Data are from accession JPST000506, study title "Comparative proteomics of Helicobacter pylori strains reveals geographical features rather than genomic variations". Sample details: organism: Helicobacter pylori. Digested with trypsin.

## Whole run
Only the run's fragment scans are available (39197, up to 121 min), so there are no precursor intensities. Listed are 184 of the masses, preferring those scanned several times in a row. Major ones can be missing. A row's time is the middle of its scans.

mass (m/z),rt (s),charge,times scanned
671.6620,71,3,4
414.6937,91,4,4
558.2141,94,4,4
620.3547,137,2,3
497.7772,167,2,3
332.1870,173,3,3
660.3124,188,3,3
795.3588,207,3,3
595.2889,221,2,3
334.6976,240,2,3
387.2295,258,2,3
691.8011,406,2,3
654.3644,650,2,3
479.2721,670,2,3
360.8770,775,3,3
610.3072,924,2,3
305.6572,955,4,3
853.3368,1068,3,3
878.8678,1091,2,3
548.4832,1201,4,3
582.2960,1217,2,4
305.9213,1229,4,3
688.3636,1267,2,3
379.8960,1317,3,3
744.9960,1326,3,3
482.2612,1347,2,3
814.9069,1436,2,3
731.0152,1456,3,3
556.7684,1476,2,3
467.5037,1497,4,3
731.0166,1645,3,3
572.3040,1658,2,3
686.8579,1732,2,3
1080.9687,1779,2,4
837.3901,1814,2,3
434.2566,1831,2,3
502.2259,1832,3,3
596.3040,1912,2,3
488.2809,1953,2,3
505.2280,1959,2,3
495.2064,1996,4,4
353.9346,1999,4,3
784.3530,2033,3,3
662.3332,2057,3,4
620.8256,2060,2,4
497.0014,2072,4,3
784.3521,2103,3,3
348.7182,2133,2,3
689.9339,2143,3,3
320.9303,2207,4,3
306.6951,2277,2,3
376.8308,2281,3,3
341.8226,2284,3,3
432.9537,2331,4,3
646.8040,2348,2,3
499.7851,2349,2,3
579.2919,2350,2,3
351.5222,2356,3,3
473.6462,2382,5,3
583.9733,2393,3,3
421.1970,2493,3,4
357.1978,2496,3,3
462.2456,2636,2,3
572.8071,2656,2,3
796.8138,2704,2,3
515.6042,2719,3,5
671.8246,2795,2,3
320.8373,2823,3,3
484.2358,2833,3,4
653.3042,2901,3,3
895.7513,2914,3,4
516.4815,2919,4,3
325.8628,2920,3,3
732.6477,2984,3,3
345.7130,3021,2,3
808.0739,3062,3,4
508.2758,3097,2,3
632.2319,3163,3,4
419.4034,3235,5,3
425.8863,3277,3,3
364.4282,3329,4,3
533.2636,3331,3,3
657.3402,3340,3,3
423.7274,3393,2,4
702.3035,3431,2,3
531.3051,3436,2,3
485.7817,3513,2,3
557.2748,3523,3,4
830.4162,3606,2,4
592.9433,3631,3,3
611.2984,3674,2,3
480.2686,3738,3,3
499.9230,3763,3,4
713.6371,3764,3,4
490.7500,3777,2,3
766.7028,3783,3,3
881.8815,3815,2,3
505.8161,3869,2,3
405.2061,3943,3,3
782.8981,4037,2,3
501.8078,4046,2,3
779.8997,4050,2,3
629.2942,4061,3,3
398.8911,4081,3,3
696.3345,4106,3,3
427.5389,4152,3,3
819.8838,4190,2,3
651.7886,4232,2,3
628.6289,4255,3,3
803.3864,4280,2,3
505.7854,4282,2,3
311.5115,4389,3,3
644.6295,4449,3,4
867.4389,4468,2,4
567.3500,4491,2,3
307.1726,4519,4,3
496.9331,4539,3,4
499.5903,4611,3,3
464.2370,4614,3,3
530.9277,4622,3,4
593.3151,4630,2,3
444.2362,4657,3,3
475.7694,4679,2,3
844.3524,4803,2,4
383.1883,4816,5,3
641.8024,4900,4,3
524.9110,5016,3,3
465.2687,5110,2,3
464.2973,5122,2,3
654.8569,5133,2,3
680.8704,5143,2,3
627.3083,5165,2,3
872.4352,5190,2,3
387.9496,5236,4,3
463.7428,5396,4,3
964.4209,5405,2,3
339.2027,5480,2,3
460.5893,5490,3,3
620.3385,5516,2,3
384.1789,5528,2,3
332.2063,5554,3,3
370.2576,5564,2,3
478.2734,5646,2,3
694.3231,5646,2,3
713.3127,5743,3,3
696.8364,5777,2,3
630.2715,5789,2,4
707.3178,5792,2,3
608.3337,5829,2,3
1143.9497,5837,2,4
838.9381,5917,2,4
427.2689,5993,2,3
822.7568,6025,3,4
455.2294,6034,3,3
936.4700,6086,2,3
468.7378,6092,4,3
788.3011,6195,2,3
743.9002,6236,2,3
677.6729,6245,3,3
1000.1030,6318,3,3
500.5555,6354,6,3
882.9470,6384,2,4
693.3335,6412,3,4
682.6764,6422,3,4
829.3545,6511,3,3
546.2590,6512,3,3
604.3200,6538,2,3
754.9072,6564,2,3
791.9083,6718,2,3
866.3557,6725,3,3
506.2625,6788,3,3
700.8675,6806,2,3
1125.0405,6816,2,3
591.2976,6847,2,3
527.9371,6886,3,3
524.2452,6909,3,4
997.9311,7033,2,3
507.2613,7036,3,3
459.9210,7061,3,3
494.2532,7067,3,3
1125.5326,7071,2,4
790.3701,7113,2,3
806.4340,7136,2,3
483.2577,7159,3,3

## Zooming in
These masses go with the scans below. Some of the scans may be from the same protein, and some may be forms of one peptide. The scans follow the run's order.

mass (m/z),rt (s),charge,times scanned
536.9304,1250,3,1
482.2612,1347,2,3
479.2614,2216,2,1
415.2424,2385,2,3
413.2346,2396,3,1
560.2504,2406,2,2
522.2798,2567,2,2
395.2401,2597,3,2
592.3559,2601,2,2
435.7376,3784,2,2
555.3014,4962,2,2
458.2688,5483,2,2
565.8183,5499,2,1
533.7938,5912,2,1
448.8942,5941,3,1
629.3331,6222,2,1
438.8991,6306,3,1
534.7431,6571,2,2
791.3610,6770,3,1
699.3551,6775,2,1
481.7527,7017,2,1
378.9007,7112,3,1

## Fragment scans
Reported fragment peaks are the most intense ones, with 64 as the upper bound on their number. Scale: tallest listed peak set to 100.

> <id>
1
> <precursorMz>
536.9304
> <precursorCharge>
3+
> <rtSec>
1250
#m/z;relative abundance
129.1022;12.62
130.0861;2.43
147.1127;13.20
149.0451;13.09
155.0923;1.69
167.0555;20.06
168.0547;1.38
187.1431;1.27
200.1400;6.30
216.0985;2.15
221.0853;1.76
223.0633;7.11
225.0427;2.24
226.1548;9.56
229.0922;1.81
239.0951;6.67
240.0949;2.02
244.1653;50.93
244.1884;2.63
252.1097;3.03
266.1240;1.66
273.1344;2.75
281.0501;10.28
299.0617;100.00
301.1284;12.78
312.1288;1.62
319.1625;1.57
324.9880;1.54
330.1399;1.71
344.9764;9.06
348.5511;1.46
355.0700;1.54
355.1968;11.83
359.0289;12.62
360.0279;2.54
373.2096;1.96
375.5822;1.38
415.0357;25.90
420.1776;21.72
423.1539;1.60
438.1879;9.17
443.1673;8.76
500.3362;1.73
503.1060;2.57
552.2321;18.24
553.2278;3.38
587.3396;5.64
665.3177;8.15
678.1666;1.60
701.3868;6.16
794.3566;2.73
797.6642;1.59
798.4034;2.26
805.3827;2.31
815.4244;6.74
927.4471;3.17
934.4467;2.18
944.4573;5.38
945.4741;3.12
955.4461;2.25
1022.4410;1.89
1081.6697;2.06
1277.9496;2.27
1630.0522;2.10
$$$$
Best candidate: HYHNIENNTLEPK (prob. 99%)
Ions assigned: 244.1653 = y2 | 420.1776 = b3-H2O | 552.2321 = b4 | 147.1127 = y1 | 301.1284 = b2 | 129.1022 = y1-H2O | 355.1968 = y3-H2O | 226.1548 = y2-H2O | 438.1879 = b3 | 665.3177 = b5 | 815.4244 = y7 | 701.3868 = y6 | 587.3396 = y5 | 944.4573 = y8 | 927.4471 = y8-NH3 | 273.1344 = a2 | 794.3566 = b6 | 130.0861 = y1-NH3 | 798.4034 = y7-NH3 | 373.2096 = y3 | 1022.4410 = b8 | 330.1399 = int. NNT | 312.1288 = int. NNT-H2O

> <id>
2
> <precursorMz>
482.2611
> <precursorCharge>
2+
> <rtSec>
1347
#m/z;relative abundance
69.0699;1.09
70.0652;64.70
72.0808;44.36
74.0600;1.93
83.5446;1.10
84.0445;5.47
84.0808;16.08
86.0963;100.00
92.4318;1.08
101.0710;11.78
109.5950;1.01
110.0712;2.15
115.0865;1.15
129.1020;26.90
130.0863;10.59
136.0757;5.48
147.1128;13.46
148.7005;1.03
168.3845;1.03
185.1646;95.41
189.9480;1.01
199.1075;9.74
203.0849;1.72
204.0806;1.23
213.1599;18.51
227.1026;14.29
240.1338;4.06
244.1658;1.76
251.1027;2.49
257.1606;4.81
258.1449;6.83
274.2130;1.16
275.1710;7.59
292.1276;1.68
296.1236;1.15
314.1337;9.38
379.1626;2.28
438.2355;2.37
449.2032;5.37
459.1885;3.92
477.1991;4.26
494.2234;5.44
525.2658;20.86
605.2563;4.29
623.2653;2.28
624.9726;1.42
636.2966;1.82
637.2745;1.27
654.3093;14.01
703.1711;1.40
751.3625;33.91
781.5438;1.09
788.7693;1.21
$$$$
Best candidate: VIPESYQK (prob. 99%)
Ions assigned: 86.0963 = immonium L/I | 185.1646 = a2 | 70.0652 = immonium P | 72.0808 = immonium V | 751.3625 = y6 | 129.1020 = y1-H2O | 525.2658 = y4 | 213.1599 = b2 | 84.0808 = immonium K-NH3 | 227.1026 = int. PE | 654.3093 = y5 | 147.1128 = y1 | 101.0710 = immonium Q | 130.0863 = y1-NH3 | 199.1075 = int. PE-CO | 314.1337 = int. PES | 275.1710 = y2 | 258.1449 = y2-NH3 | 136.0757 = immonium Y | 84.0445 = immonium E-H2O | 257.1606 = y2-H2O | 605.2563 = int. PESYQ | 477.1991 = int. PESY | 251.1027 = int. SY | 438.2355 = y3 | 379.1626 = int. SYQ | 636.2966 = y5-H2O | 292.1276 = int. YQ | 296.1236 = int. PES-H2O

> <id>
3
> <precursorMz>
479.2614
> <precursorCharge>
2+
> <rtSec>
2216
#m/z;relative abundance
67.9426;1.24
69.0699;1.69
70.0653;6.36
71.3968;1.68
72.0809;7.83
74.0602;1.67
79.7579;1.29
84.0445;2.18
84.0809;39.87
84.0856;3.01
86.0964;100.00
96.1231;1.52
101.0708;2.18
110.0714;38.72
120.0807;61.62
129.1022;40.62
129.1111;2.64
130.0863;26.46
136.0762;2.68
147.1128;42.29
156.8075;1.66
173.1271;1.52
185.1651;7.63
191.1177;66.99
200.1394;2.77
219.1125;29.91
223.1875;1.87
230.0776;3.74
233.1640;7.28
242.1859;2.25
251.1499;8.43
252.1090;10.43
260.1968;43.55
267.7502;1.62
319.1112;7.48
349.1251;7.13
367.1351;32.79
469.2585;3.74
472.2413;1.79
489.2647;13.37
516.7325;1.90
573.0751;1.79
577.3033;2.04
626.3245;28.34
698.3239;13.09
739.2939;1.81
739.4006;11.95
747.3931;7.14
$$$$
Best candidate: AFIHNDLK (prob. 99%)
Ions assigned: 86.0964 = immonium L/I | 191.1177 = a2 | 120.0807 = immonium F | 260.1968 = y2 | 147.1128 = y1 | 129.1022 = y1-H2O | 84.0809 = immonium K-NH3 | 110.0714 = immonium H | 367.1351 = int. HND | 219.1125 = b2 | 626.3245 = y5 | 130.0863 = y1-NH3 | 489.2647 = y4 | 698.3239 = b6 | 252.1090 = int. HN | 251.1499 = int. IH | 230.0776 = int. ND | 469.2585 = b4 | 242.1859 = y2-H2O | 472.2413 = y4-NH3

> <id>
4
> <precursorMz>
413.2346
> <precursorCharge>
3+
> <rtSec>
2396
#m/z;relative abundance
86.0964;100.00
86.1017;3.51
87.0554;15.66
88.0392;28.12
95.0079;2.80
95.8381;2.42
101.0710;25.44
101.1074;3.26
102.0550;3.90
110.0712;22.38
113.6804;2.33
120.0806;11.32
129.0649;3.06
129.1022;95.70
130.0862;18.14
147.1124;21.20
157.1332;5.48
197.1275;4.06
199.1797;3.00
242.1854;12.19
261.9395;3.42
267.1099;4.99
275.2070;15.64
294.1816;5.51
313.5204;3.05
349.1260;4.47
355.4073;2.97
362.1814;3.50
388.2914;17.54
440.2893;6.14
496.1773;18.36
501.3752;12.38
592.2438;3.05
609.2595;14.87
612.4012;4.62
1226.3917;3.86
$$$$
Best candidate: NDHEIQLLKK (prob. 99%)
Ions assigned: 86.0964 = immonium L/I | 129.1022 = y1-H2O | 88.0392 = immonium D | 101.0710 = immonium Q | 110.0712 = immonium H | 147.1124 = y1 | 496.1773 = b4 | 130.0862 = y1-NH3 | 388.2914 = y3 | 87.0554 = a1 | 275.2070 = y2 | 609.2595 = b5 | 501.3752 = y4 | 242.1854 = int. LK | 267.1099 = int. HE | 612.4012 = y5-NH3 | 349.1260 = b3-H2O | 102.0550 = immonium E | 101.1074 = immonium K

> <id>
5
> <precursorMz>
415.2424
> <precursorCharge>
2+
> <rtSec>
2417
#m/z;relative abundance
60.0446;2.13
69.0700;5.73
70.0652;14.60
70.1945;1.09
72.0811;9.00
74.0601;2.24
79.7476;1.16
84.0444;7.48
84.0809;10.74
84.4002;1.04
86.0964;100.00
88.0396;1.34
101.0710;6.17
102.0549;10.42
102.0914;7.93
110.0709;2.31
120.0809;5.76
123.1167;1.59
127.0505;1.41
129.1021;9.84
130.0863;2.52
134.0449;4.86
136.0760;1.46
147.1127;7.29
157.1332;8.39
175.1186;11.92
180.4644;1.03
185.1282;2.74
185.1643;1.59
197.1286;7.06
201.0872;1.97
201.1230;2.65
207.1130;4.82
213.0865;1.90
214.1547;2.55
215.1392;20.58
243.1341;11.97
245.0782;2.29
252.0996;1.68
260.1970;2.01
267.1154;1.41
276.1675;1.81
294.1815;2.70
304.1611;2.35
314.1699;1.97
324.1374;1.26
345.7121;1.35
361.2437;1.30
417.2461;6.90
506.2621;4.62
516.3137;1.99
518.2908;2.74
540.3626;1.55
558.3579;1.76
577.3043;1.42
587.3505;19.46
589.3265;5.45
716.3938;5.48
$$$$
Best candidate: IEAVIER (prob. 99%)
Ions assigned: 86.0964 = immonium L/I | 215.1392 = a2 | 587.3505 = y5 | 243.1341 = b2 | 175.1186 = y1 | 102.0549 = immonium E | 72.0811 = immonium V | 84.0444 = immonium E-H2O | 417.2461 = y3 | 716.3938 = y6 | 294.1815 = y5^2 | 304.1611 = y2 | 516.3137 = y4 | 201.0872 = int. EA | 314.1699 = b3

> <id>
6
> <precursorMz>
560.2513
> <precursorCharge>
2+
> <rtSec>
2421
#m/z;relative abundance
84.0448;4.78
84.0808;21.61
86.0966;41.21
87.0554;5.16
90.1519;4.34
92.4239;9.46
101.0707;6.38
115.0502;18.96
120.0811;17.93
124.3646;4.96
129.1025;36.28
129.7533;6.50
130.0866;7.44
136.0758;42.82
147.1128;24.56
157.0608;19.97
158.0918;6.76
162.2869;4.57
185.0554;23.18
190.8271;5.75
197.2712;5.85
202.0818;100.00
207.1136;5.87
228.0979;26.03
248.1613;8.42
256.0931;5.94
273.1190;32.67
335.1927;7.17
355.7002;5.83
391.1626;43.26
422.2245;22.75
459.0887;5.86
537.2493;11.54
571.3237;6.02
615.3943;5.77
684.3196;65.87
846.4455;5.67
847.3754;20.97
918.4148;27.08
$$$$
Best candidate: SNAYFDSSTK (prob. 99%)
Ions assigned: 202.0818 = b2 | 684.3196 = y6 | 136.0758 = immonium Y | 129.1025 = y1-H2O | 273.1190 = b3 | 918.4148 = y8 | 147.1128 = y1 | 185.0554 = b2-NH3 | 422.2245 = y4 | 84.0808 = immonium K-NH3 | 847.3754 = y7 | 120.0811 = immonium F | 537.2493 = y5 | 248.1613 = y2 | 130.0866 = y1-NH3 | 335.1927 = y3 | 256.0931 = b3-NH3 | 87.0554 = immonium N

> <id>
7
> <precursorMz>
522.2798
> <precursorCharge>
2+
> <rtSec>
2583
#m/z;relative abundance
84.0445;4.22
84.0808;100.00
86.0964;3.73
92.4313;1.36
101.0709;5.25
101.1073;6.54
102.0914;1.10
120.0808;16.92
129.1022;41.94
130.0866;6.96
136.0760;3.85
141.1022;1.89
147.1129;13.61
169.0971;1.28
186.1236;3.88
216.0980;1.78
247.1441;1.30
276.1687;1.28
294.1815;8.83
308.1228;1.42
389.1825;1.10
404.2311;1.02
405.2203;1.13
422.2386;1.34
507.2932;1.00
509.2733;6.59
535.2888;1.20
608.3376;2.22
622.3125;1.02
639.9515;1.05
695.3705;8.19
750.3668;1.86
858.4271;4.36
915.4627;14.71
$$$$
Best candidate: KGYSVSQFK (prob. 99%)
Ions assigned: 84.0808 = immonium K-NH3 | 129.1022 = y1-H2O | 120.0808 = immonium F | 915.4627 = y8 | 147.1129 = y1 | 294.1815 = y2 | 695.3705 = y6 | 130.0866 = y1-NH3 | 509.2733 = y4 | 101.1073 = a1 | 101.0709 = immonium Q | 858.4271 = y7 | 84.0445 = immonium Q-NH3 | 186.1236 = b2 | 136.0760 = immonium Y | 608.3376 = y5 | 750.3668 = b7 | 308.1228 = int. GYS | 422.2386 = y3 | 169.0971 = b2-NH3 | 276.1687 = y2-H2O | 535.2888 = b5 | 405.2203 = y3-NH3 | 404.2311 = y3-H2O | 622.3125 = b6 | 507.2932 = a5

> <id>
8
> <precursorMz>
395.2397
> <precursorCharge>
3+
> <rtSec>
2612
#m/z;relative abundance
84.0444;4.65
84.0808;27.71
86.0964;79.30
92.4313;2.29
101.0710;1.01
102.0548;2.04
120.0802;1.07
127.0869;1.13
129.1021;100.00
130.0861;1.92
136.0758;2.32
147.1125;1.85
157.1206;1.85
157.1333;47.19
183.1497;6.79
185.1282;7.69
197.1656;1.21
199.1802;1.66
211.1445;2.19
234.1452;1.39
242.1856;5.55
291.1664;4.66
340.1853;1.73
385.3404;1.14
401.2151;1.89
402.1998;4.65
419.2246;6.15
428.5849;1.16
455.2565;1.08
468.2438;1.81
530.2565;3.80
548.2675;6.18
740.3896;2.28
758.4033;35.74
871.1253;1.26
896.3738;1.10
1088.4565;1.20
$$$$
Best candidate: ALLKPIEQGSK (prob. 99%)
Ions assigned: 129.1021 = y1-H2O | 86.0964 = immonium L/I | 157.1333 = a2 | 758.4033 = y7 | 84.0808 = immonium K-NH3 | 185.1282 = b2 | 183.1497 = int. PI-CO | 548.2675 = y5 | 419.2246 = y4 | 242.1856 = int. LK | 291.1664 = y3 | 84.0444 = immonium E-H2O | 402.1998 = y4-NH3 | 530.2565 = y5-H2O | 740.3896 = y7-H2O | 211.1445 = int. PI | 102.0548 = immonium E | 130.0861 = y1-NH3 | 401.2151 = y4-H2O | 147.1125 = y1 | 468.2438 = int. PIEQ | 340.1853 = int. PIE | 234.1452 = y2 | 101.0710 = immonium Q

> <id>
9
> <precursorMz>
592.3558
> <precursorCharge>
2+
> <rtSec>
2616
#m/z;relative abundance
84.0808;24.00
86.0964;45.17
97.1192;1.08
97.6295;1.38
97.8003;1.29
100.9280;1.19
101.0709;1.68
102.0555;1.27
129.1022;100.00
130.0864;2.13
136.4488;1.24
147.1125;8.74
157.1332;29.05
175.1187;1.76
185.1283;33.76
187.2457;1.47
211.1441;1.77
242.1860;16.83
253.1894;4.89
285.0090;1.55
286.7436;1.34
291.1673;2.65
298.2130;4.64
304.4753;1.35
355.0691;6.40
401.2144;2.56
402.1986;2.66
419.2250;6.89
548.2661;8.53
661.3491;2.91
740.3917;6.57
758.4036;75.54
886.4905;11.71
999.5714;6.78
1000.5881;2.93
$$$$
The same neutral mass as scan 8, at another charge and at about the same time. The peaks in common include that scan's b2, y1, y3, y4, y5 and y7.
Best candidate: ALLKPIEQGSK (prob. 99%)
Ions assigned: 129.1022 = y1-H2O | 758.4036 = y7 | 86.0964 = immonium L/I | 185.1283 = b2 | 157.1332 = a2 | 84.0808 = immonium K-NH3 | 242.1860 = int. LK | 886.4905 = y8 | 147.1125 = y1 | 548.2661 = y5 | 419.2250 = y4 | 999.5714 = y9 | 740.3917 = y7-H2O | 298.2130 = b3 | 661.3491 = y6 | 402.1986 = y4-NH3 | 291.1673 = y3 | 401.2144 = y4-H2O | 130.0864 = y1-NH3 | 211.1441 = int. PI | 101.0709 = immonium Q | 102.0555 = immonium E

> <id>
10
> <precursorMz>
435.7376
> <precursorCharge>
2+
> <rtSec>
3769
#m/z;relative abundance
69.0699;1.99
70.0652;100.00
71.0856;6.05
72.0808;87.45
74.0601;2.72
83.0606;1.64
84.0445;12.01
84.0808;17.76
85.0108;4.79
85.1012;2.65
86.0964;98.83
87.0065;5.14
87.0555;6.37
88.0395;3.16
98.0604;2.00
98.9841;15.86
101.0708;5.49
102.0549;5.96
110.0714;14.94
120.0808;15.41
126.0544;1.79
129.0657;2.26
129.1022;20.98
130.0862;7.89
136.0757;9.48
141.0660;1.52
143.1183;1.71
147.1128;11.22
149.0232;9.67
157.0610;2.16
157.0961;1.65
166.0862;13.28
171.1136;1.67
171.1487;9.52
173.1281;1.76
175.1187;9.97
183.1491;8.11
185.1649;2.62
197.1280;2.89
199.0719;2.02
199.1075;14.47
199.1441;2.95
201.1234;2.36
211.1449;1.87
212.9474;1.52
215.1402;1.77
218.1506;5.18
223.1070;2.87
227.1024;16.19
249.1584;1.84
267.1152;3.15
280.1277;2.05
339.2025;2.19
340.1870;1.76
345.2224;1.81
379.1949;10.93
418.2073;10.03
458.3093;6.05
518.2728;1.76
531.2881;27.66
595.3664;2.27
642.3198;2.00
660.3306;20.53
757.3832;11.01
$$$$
Best candidate: LPELNER (prob. 95%)
Ions assigned: 70.0652 = immonium P | 86.0964 = immonium L/I | 531.2881 = y4 | 660.3306 = y5 | 227.1024 = int. PE | 199.1075 = int. PE-CO | 84.0445 = immonium E-H2O | 757.3832 = y6 | 379.1949 = y6^2 | 418.2073 = y3 | 175.1187 = y1 | 183.1491 = a2 | 87.0555 = immonium N | 102.0549 = immonium E | 642.3198 = y5-H2O | 211.1449 = b2 | 340.1870 = b3

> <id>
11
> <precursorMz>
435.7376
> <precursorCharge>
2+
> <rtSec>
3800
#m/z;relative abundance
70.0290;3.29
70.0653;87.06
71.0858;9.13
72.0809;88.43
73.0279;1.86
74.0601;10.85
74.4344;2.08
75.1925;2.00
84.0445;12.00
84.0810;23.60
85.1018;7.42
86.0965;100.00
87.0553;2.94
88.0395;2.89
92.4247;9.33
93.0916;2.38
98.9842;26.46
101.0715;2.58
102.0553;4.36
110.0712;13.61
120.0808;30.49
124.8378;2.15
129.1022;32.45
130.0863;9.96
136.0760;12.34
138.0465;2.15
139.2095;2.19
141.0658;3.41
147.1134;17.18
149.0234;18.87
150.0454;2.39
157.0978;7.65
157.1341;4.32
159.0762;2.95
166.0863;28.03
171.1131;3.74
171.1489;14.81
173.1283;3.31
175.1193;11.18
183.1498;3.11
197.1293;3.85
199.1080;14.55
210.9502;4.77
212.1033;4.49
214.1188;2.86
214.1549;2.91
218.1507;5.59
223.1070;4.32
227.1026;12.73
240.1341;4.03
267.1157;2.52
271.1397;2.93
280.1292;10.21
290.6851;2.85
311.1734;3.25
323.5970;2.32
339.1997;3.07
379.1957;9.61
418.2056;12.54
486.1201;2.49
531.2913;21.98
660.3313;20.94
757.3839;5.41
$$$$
The same precursor as scan 10. The peaks in common include that scan's y1, y3, y4, y5, y6 and y6^2.
Best candidate: LPELNER (prob. 95%)
Ions assigned: 86.0965 = immonium L/I | 70.0653 = immonium P | 531.2913 = y4 | 660.3313 = y5 | 418.2056 = y3 | 84.0445 = immonium E-H2O | 175.1193 = y1 | 379.1957 = y6^2 | 757.3839 = y6 | 102.0553 = immonium E | 183.1498 = a2 | 87.0553 = immonium N

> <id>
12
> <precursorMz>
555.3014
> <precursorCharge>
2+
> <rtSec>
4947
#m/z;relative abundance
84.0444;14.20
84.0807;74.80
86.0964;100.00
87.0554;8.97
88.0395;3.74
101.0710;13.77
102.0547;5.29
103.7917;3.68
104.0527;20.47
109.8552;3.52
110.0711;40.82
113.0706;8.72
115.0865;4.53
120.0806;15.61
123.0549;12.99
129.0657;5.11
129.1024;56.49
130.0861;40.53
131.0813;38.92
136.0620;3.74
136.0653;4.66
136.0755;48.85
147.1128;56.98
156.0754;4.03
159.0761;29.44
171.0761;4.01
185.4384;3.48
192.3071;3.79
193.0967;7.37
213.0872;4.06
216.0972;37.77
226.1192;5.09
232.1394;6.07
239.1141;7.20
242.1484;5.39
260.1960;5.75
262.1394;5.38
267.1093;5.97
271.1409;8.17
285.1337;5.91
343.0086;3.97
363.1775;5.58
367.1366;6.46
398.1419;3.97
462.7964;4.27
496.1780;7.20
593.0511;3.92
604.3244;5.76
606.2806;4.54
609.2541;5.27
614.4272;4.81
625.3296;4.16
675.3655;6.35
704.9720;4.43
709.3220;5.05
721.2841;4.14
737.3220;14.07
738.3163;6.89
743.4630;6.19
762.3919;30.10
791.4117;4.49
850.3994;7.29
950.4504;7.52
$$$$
Against scan 4, this peptide measures about 128.09 Da lighter. The peaks in common include that scan's b4, b5 and y1. Shifted by that mass: scan 4's y3 to 260.1960 (y2 here).
Best candidate: NDHEIQLLK (prob. 99%)
Ions assigned: 86.0964 = immonium L/I | 84.0807 = immonium K-NH3 | 147.1128 = y1 | 129.1024 = y1-H2O | 110.0711 = immonium H | 130.0861 = y1-NH3 | 84.0444 = immonium E-H2O | 737.3220 = b6 | 101.0710 = immonium Q | 87.0554 = a1 | 850.3994 = b7 | 496.1780 = b4 | 367.1366 = b3 | 743.4630 = y6 | 260.1960 = y2 | 102.0547 = immonium E | 609.2541 = b5 | 709.3220 = a6 | 614.4272 = y5 | 88.0395 = immonium D

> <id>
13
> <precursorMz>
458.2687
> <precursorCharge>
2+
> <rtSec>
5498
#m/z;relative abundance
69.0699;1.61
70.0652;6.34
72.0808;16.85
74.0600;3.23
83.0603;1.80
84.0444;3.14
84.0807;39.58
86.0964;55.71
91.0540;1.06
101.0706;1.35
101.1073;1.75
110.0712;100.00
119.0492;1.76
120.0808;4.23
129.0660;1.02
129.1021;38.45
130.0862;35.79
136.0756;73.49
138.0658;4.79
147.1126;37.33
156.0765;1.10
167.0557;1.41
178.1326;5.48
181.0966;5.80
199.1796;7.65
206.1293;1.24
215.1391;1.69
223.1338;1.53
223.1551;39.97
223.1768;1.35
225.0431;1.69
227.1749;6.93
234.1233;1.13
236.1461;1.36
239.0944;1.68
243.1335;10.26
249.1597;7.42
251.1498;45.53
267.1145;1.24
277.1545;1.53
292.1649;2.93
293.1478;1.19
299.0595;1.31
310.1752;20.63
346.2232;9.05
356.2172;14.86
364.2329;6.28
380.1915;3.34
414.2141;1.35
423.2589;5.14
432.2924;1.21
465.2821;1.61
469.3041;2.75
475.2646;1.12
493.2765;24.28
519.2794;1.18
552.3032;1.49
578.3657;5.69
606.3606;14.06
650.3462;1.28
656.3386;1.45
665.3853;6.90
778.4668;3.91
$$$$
Best candidate: HLIELYK (prob. 99%)
Ions assigned: 110.0712 = immonium H | 136.0756 = immonium Y | 86.0964 = immonium L/I | 251.1498 = b2 | 223.1551 = a2 | 84.0807 = immonium K-NH3 | 129.1021 = y1-H2O | 147.1126 = y1 | 130.0862 = y1-NH3 | 493.2765 = b4 | 310.1752 = y2 | 356.2172 = int. LIE | 606.3606 = b5 | 243.1335 = int. IE | 346.2232 = b3-H2O | 199.1796 = int. LI-CO | 249.1597 = int. LY-CO | 227.1749 = int. LI | 665.3853 = y5 | 364.2329 = b3 | 578.3657 = a5 | 423.2589 = y3 | 778.4668 = y6 | 84.0444 = immonium E-H2O | 292.1649 = y2-H2O | 469.3041 = int. LIEL | 101.1073 = immonium K | 215.1391 = int. IE-CO | 465.2821 = a4 | 277.1545 = int. LY | 552.3032 = y4 | 293.1478 = y2-NH3 | 519.2794 = int. IELY | 475.2646 = b4-H2O

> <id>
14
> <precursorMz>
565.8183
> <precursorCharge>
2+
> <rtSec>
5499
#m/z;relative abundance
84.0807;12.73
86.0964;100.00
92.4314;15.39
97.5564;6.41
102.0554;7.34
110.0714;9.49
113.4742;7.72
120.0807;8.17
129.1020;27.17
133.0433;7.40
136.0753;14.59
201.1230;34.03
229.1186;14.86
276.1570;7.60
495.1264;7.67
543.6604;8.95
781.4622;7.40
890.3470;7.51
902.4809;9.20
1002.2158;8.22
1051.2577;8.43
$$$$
Best candidate: no confident match

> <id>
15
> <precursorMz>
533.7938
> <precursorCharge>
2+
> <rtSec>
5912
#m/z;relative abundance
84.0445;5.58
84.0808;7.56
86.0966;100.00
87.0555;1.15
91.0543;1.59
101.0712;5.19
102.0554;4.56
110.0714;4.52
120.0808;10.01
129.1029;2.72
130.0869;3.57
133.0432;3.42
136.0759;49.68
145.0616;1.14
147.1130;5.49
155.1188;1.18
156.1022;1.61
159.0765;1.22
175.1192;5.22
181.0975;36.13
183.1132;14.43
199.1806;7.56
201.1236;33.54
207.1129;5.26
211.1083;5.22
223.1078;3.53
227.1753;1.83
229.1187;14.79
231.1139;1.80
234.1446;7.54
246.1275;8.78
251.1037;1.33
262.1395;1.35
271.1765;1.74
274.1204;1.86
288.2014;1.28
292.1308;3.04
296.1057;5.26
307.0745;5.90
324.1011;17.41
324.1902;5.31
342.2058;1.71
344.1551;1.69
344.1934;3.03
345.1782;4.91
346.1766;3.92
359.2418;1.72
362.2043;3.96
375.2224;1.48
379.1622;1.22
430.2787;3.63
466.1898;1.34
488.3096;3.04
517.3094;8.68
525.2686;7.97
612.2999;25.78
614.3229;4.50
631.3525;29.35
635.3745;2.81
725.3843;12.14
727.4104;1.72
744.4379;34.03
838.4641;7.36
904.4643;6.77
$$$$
Best candidate: EVLLSYQSK (prob. 99%)
Ions assigned: 86.0966 = immonium L/I | 136.0759 = immonium Y | 201.1236 = a2 | 612.2999 = y5 | 229.1187 = b2 | 725.3843 = y6 | 525.2686 = y4 | 84.0808 = immonium K-NH3 | 199.1806 = int. LL-CO | 234.1446 = y2 | 838.4641 = y7 | 84.0445 = immonium E-H2O | 147.1130 = y1 | 324.1902 = b3-H2O | 211.1083 = b2-H2O | 101.0712 = immonium Q | 345.1782 = y3-NH3 | 102.0554 = a1 | 362.2043 = y3 | 130.0869 = y1-NH3 | 223.1078 = int. SY-CO | 292.1308 = int. YQ | 344.1934 = y3-H2O | 129.1029 = y1-H2O | 227.1753 = int. LL | 342.2058 = b3 | 251.1037 = int. SY | 379.1622 = int. SYQ

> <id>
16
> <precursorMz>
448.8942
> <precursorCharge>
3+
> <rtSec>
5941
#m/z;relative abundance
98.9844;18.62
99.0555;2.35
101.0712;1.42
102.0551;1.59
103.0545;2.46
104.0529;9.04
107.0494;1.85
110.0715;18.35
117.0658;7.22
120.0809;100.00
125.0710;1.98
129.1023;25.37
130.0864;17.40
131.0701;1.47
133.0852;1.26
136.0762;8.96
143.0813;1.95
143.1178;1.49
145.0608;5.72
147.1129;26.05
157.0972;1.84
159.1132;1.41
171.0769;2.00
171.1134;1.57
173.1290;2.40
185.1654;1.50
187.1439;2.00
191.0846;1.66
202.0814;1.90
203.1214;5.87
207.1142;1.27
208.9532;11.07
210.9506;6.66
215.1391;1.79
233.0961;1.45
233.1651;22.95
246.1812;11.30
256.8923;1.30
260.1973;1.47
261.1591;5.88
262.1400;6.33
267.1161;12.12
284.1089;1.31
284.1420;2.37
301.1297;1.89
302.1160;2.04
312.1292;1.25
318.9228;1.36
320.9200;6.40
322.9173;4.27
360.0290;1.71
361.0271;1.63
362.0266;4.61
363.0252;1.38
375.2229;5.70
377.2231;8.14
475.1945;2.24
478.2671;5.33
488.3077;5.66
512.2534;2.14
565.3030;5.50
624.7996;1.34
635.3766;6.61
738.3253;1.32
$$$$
Best candidate: no confident match

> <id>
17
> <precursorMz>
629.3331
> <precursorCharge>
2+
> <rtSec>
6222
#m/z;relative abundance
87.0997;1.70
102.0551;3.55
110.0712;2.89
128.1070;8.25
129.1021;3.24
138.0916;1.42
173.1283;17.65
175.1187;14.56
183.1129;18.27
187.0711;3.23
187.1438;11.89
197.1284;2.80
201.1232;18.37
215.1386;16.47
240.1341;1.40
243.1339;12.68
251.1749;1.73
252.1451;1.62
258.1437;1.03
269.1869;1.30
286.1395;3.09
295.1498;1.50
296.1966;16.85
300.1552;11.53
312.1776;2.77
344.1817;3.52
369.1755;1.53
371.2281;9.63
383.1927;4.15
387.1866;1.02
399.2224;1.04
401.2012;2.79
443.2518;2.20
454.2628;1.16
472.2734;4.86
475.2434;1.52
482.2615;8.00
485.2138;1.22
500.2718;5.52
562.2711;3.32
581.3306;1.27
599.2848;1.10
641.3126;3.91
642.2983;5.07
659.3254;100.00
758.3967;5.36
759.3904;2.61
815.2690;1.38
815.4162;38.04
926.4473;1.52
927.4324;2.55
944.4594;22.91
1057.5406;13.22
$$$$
Best candidate: VTLEGVPSYHR (prob. 99%)
Ions assigned: 659.3254 = y5 | 815.4162 = y7 | 944.4594 = y8 | 201.1232 = b2 | 183.1129 = b2-H2O | 173.1283 = a2 | 296.1966 = b3-H2O | 215.1386 = int. TL | 175.1187 = y1 | 1057.5406 = y9 | 243.1339 = int. LE | 187.1438 = int. TL-CO | 300.1552 = int. LEG | 482.2615 = b5-H2O | 500.2718 = b5 | 758.3967 = y6 | 642.2983 = y5-NH3 | 472.2734 = a5 | 383.1927 = int. EGVP | 641.3126 = y5-H2O | 102.0551 = immonium E | 344.1817 = int. TLE | 562.2711 = y4 | 187.0711 = int. EG | 286.1395 = int. EGV | 110.0712 = immonium H | 197.1284 = int. VP | 401.2012 = int. TLEG | 312.1776 = y2 | 927.4324 = y8-NH3 | 443.2518 = b4 | 475.2434 = y3 | 926.4473 = y8-H2O | 295.1498 = y2-NH3 | 581.3306 = b6-H2O | 485.2138 = int. PSYH | 399.2224 = int. LEGV

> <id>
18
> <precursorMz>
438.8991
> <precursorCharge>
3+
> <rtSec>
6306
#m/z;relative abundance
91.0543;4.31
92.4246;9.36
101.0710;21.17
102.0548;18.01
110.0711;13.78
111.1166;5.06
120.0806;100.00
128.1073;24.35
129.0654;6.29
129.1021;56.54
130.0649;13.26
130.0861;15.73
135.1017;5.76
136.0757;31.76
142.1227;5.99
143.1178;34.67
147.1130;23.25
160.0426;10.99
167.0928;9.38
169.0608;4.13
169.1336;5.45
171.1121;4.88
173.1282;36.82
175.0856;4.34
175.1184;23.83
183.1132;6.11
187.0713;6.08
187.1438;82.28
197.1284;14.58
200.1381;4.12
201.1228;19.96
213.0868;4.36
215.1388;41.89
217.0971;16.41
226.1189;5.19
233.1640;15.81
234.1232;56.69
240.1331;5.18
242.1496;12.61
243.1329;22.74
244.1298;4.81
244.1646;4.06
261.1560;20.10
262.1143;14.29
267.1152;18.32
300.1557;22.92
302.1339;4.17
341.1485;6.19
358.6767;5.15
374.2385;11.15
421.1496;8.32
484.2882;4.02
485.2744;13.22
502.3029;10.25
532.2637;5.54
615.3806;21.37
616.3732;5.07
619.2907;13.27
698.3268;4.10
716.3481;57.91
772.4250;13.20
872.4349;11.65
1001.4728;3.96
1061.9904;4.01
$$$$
Relative to scan 17, the neutral mass is about 57.02 Da heavier. Recurring here: that scan's b2 and y1. Shifted by that mass: scan 17's y3 to 532.2637, y4 to 619.2907, y5 to 716.3481, y7 to 872.4349, y8 to 1001.4728.
Best candidate: VTLEGVPSYH(+57.02)R (prob. 75%)
Ions assigned: 716.3481 = y5 | 173.1282 = a2 | 136.0757 = immonium Y | 175.1184 = y1 | 300.1557 = int. LEG | 201.1228 = b2 | 102.0548 = immonium E | 110.0711 = immonium H | 619.2907 = y4 | 872.4349 = y7 | 183.1132 = b2-H2O | 532.2637 = y3 | 358.6767 = y5^2 | 698.3268 = y5-H2O | 1001.4728 = y8

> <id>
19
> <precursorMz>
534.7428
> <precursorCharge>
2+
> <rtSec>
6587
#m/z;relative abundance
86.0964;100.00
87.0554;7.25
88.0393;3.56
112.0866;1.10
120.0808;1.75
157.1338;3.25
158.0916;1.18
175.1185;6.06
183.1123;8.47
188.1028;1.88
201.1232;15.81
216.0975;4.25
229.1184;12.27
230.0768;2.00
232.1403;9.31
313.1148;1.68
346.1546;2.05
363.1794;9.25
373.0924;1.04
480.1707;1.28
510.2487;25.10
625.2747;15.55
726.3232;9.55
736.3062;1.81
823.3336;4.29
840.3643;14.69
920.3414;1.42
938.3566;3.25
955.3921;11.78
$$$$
Best candidate: LDNTDFMGR (prob. 99%)
Ions assigned: 86.0964 = immonium L/I | 510.2487 = y4 | 201.1232 = a2 | 625.2747 = y5 | 840.3643 = y7 | 229.1184 = b2 | 955.3921 = y8 | 726.3232 = y6 | 232.1403 = y2 | 363.1794 = y3 | 87.0554 = immonium N | 175.1185 = y1 | 823.3336 = y7-NH3 | 216.0975 = int. NT | 88.0393 = immonium D | 938.3566 = y8-NH3 | 346.1546 = y3-NH3 | 230.0768 = int. DN | 188.1028 = int. NT-CO | 120.0808 = immonium F | 158.0916 = y1-NH3 | 112.0866 = immonium R-NH3

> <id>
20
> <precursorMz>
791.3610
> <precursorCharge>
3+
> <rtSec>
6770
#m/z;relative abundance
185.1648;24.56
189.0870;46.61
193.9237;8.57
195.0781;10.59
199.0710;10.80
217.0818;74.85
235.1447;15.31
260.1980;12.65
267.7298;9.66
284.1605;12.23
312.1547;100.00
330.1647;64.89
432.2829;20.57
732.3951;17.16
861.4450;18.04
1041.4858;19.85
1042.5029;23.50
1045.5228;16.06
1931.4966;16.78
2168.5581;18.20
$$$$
Best candidate: DTIVYSAC(+57.02)EDKNDEHYTALK (prob. 90%)
Ions assigned: 312.1547 = b3-H2O | 217.0818 = b2 | 330.1647 = b3 | 189.0870 = a2 | 432.2829 = y4 | 861.4450 = y7 | 732.3951 = y6 | 260.1980 = y2 | 199.0710 = b2-H2O

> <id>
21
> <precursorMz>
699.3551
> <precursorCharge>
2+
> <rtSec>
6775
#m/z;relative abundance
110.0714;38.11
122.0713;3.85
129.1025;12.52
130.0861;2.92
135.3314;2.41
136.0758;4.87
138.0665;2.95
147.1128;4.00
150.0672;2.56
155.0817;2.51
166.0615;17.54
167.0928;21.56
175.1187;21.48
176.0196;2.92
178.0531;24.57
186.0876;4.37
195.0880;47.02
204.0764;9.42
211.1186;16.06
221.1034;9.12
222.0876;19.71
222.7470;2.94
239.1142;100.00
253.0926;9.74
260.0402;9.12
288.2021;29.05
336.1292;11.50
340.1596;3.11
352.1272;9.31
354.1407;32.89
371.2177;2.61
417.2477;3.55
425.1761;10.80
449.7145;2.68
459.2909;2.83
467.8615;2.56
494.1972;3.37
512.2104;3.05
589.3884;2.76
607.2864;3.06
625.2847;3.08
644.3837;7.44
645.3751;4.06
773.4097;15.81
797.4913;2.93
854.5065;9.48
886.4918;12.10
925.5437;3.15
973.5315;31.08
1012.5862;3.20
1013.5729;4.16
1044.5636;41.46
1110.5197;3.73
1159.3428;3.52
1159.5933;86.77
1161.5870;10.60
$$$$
Best candidate: THDASLENIEIR (prob. 99%)
Ions assigned: 239.1142 = b2 | 1159.5933 = y10 | 1044.5636 = y9 | 110.0714 = immonium H | 354.1407 = b3 | 973.5315 = y8 | 288.2021 = y2 | 175.1187 = y1 | 211.1186 = a2 | 773.4097 = y6 | 886.4918 = y7 | 336.1292 = b3-H2O | 425.1761 = b4 | 253.0926 = int. HD | 221.1034 = b2-H2O | 644.3837 = y5 | 1110.5197 = b10 | 417.2477 = y3 | 494.1972 = b5-H2O | 625.2847 = b6 | 607.2864 = b6-H2O | 512.2104 = b5

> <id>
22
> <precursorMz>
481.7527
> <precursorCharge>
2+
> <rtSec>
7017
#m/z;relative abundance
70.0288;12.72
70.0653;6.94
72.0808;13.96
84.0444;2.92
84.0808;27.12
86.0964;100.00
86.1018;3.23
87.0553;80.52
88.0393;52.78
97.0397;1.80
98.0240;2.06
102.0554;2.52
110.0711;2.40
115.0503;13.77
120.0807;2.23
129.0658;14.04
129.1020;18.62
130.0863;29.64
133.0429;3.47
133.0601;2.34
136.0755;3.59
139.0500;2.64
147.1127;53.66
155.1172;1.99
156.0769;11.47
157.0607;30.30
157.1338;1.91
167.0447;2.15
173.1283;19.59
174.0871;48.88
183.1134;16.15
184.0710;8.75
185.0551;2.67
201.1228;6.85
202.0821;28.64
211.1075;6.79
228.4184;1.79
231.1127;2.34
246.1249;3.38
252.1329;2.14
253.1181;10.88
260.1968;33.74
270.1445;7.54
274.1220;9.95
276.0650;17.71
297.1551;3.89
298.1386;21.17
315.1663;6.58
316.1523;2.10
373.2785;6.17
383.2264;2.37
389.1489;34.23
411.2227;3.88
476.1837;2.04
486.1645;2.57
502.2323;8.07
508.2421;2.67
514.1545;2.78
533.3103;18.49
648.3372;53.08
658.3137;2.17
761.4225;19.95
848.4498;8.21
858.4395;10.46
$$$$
Best candidate: SNLMQEIK (prob. 90%)
Ions assigned: 86.0964 = immonium L/I | 87.0553 = immonium N | 147.1127 = y1 | 648.3372 = y5 | 174.0871 = a2 | 389.1489 = int. MQE | 260.1968 = y2 | 130.0863 = y1-NH3 | 202.0821 = b2 | 84.0808 = immonium K-NH3 | 298.1386 = b3-NH3 | 761.4225 = y6 | 129.1020 = y1-H2O | 858.4395 = y7-NH3 | 184.0710 = b2-H2O | 502.2323 = int. LMQE | 315.1663 = b3 | 297.1551 = b3-H2O | 84.0444 = immonium E-H2O | 185.0551 = b2-NH3 | 102.0554 = immonium E

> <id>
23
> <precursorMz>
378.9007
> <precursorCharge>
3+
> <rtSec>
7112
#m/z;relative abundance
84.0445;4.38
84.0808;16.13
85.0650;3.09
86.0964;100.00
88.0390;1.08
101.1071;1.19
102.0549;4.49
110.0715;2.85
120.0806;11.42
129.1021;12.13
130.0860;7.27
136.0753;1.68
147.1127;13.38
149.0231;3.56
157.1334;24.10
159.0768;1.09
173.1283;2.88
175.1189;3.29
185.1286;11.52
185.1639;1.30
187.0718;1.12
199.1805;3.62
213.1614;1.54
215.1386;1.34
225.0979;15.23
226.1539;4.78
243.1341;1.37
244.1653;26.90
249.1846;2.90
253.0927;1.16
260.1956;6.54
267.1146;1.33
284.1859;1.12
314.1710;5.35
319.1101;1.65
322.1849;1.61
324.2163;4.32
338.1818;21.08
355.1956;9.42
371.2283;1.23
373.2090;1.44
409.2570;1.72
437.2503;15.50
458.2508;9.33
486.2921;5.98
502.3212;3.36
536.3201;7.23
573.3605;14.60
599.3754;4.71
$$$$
Best candidate: SHLVVLIEPK (prob. 99%)
Ions assigned: 86.0964 = immonium L/I | 244.1653 = y2 | 338.1818 = b3 | 84.0808 = immonium K-NH3 | 437.2503 = b4 | 225.0979 = b2 | 147.1127 = y1 | 129.1021 = y1-H2O | 355.1956 = y3-H2O | 130.0860 = y1-NH3 | 536.3201 = b5 | 486.2921 = y4 | 226.1539 = y2-H2O | 599.3754 = y5 | 102.0549 = immonium E | 84.0445 = immonium E-H2O | 110.0715 = immonium H | 409.2570 = a4 | 213.1614 = int. LV | 373.2090 = y3 | 243.1341 = int. IE | 215.1386 = int. IE-CO | 185.1639 = int. LV-CO | 101.1071 = immonium K

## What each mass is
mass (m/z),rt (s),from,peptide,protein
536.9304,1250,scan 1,HYHNIENNTLEPK,LapA family protein (A0AAE7TRG3)
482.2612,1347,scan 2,VIPESYQK,a variant or close relative of Neuraminyllactose-binding hemagglutinin (A0AAD1G3T1)
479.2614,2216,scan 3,AFIHNDLK,LapA family protein (A0AAE7TRG3)
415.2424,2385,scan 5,IEAVIER,Neuraminyllactose-binding hemagglutinin (A0AAD1G3T1)
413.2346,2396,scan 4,NDHEIQLLKK,Aminopeptidase P family protein (A0AAE7P767)
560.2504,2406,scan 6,SNAYFDSSTK,pgi
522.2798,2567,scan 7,KGYSVSQFK,Neuraminyllactose-binding hemagglutinin (A0AAD1G3T1)
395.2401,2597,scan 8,ALLKPIEQGSK,NADH-quinone oxidoreductase subunit M (A0A7Z6SQV9)
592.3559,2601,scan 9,ALLKPIEQGSK,NADH-quinone oxidoreductase subunit M (A0A7Z6SQV9)
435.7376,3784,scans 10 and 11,LPELNER,ycfH
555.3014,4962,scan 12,NDHEIQLLK,Aminopeptidase P family protein (A0AAE7P767)
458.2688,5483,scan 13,HLIELYK,pgi
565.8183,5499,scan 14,unlabelled,-
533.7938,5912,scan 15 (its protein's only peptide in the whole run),EVLLSYQSK,hemH (rests on one peptide)
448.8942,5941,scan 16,unlabelled,-
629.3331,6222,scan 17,VTLEGVPSYHR,a variant or close relative of Aminopeptidase P family protein (A0AAE7P767)
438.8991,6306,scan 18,VTLEGVPSYH(+57.02)R (uncertain),"a variant or close relative of Aminopeptidase P family protein (A0AAE7P767), if the peptide is right"
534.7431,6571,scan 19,LDNTDFMGR,RNA-binding protein (A0AB74KNA1)
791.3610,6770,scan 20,DTIVYSAC(+57.02)EDKNDEHYTALK,Agmatine deiminase (A0A7K1NZR9)
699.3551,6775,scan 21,THDASLENIEIR,fliY
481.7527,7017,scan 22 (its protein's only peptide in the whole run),SNLMQEIK,DUF262 domain-containing protein (A0A7K1NZW1) (rests on one peptide)
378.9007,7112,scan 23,SHLVVLIEPK,Neuraminyllactose-binding hemagglutinin (A0AAD1G3T1)

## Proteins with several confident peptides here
- Scans 1 and 3: 2 peptides of LapA family protein (HG562_04785, A0AAE7TRG3). These scans cover residues 135-147 and 167-174 of its 337 residues.
- Scans 2, 5, 7 and 23: 4 peptides of Neuraminyllactose-binding hemagglutinin (HPATCC43504_01196, A0AAD1G3T1) or of its close relatives.
- Scans 4, 12 and 17: 3 peptides of Aminopeptidase P family protein (HG562_02295, A0AAE7P767) or of its close relatives. Scan 18 may belong here too.
- Scans 6 and 13: 2 peptides of Glucose-6-phosphate isomerase (pgi, O25781). These scans cover residues 525-541 of its 545 residues.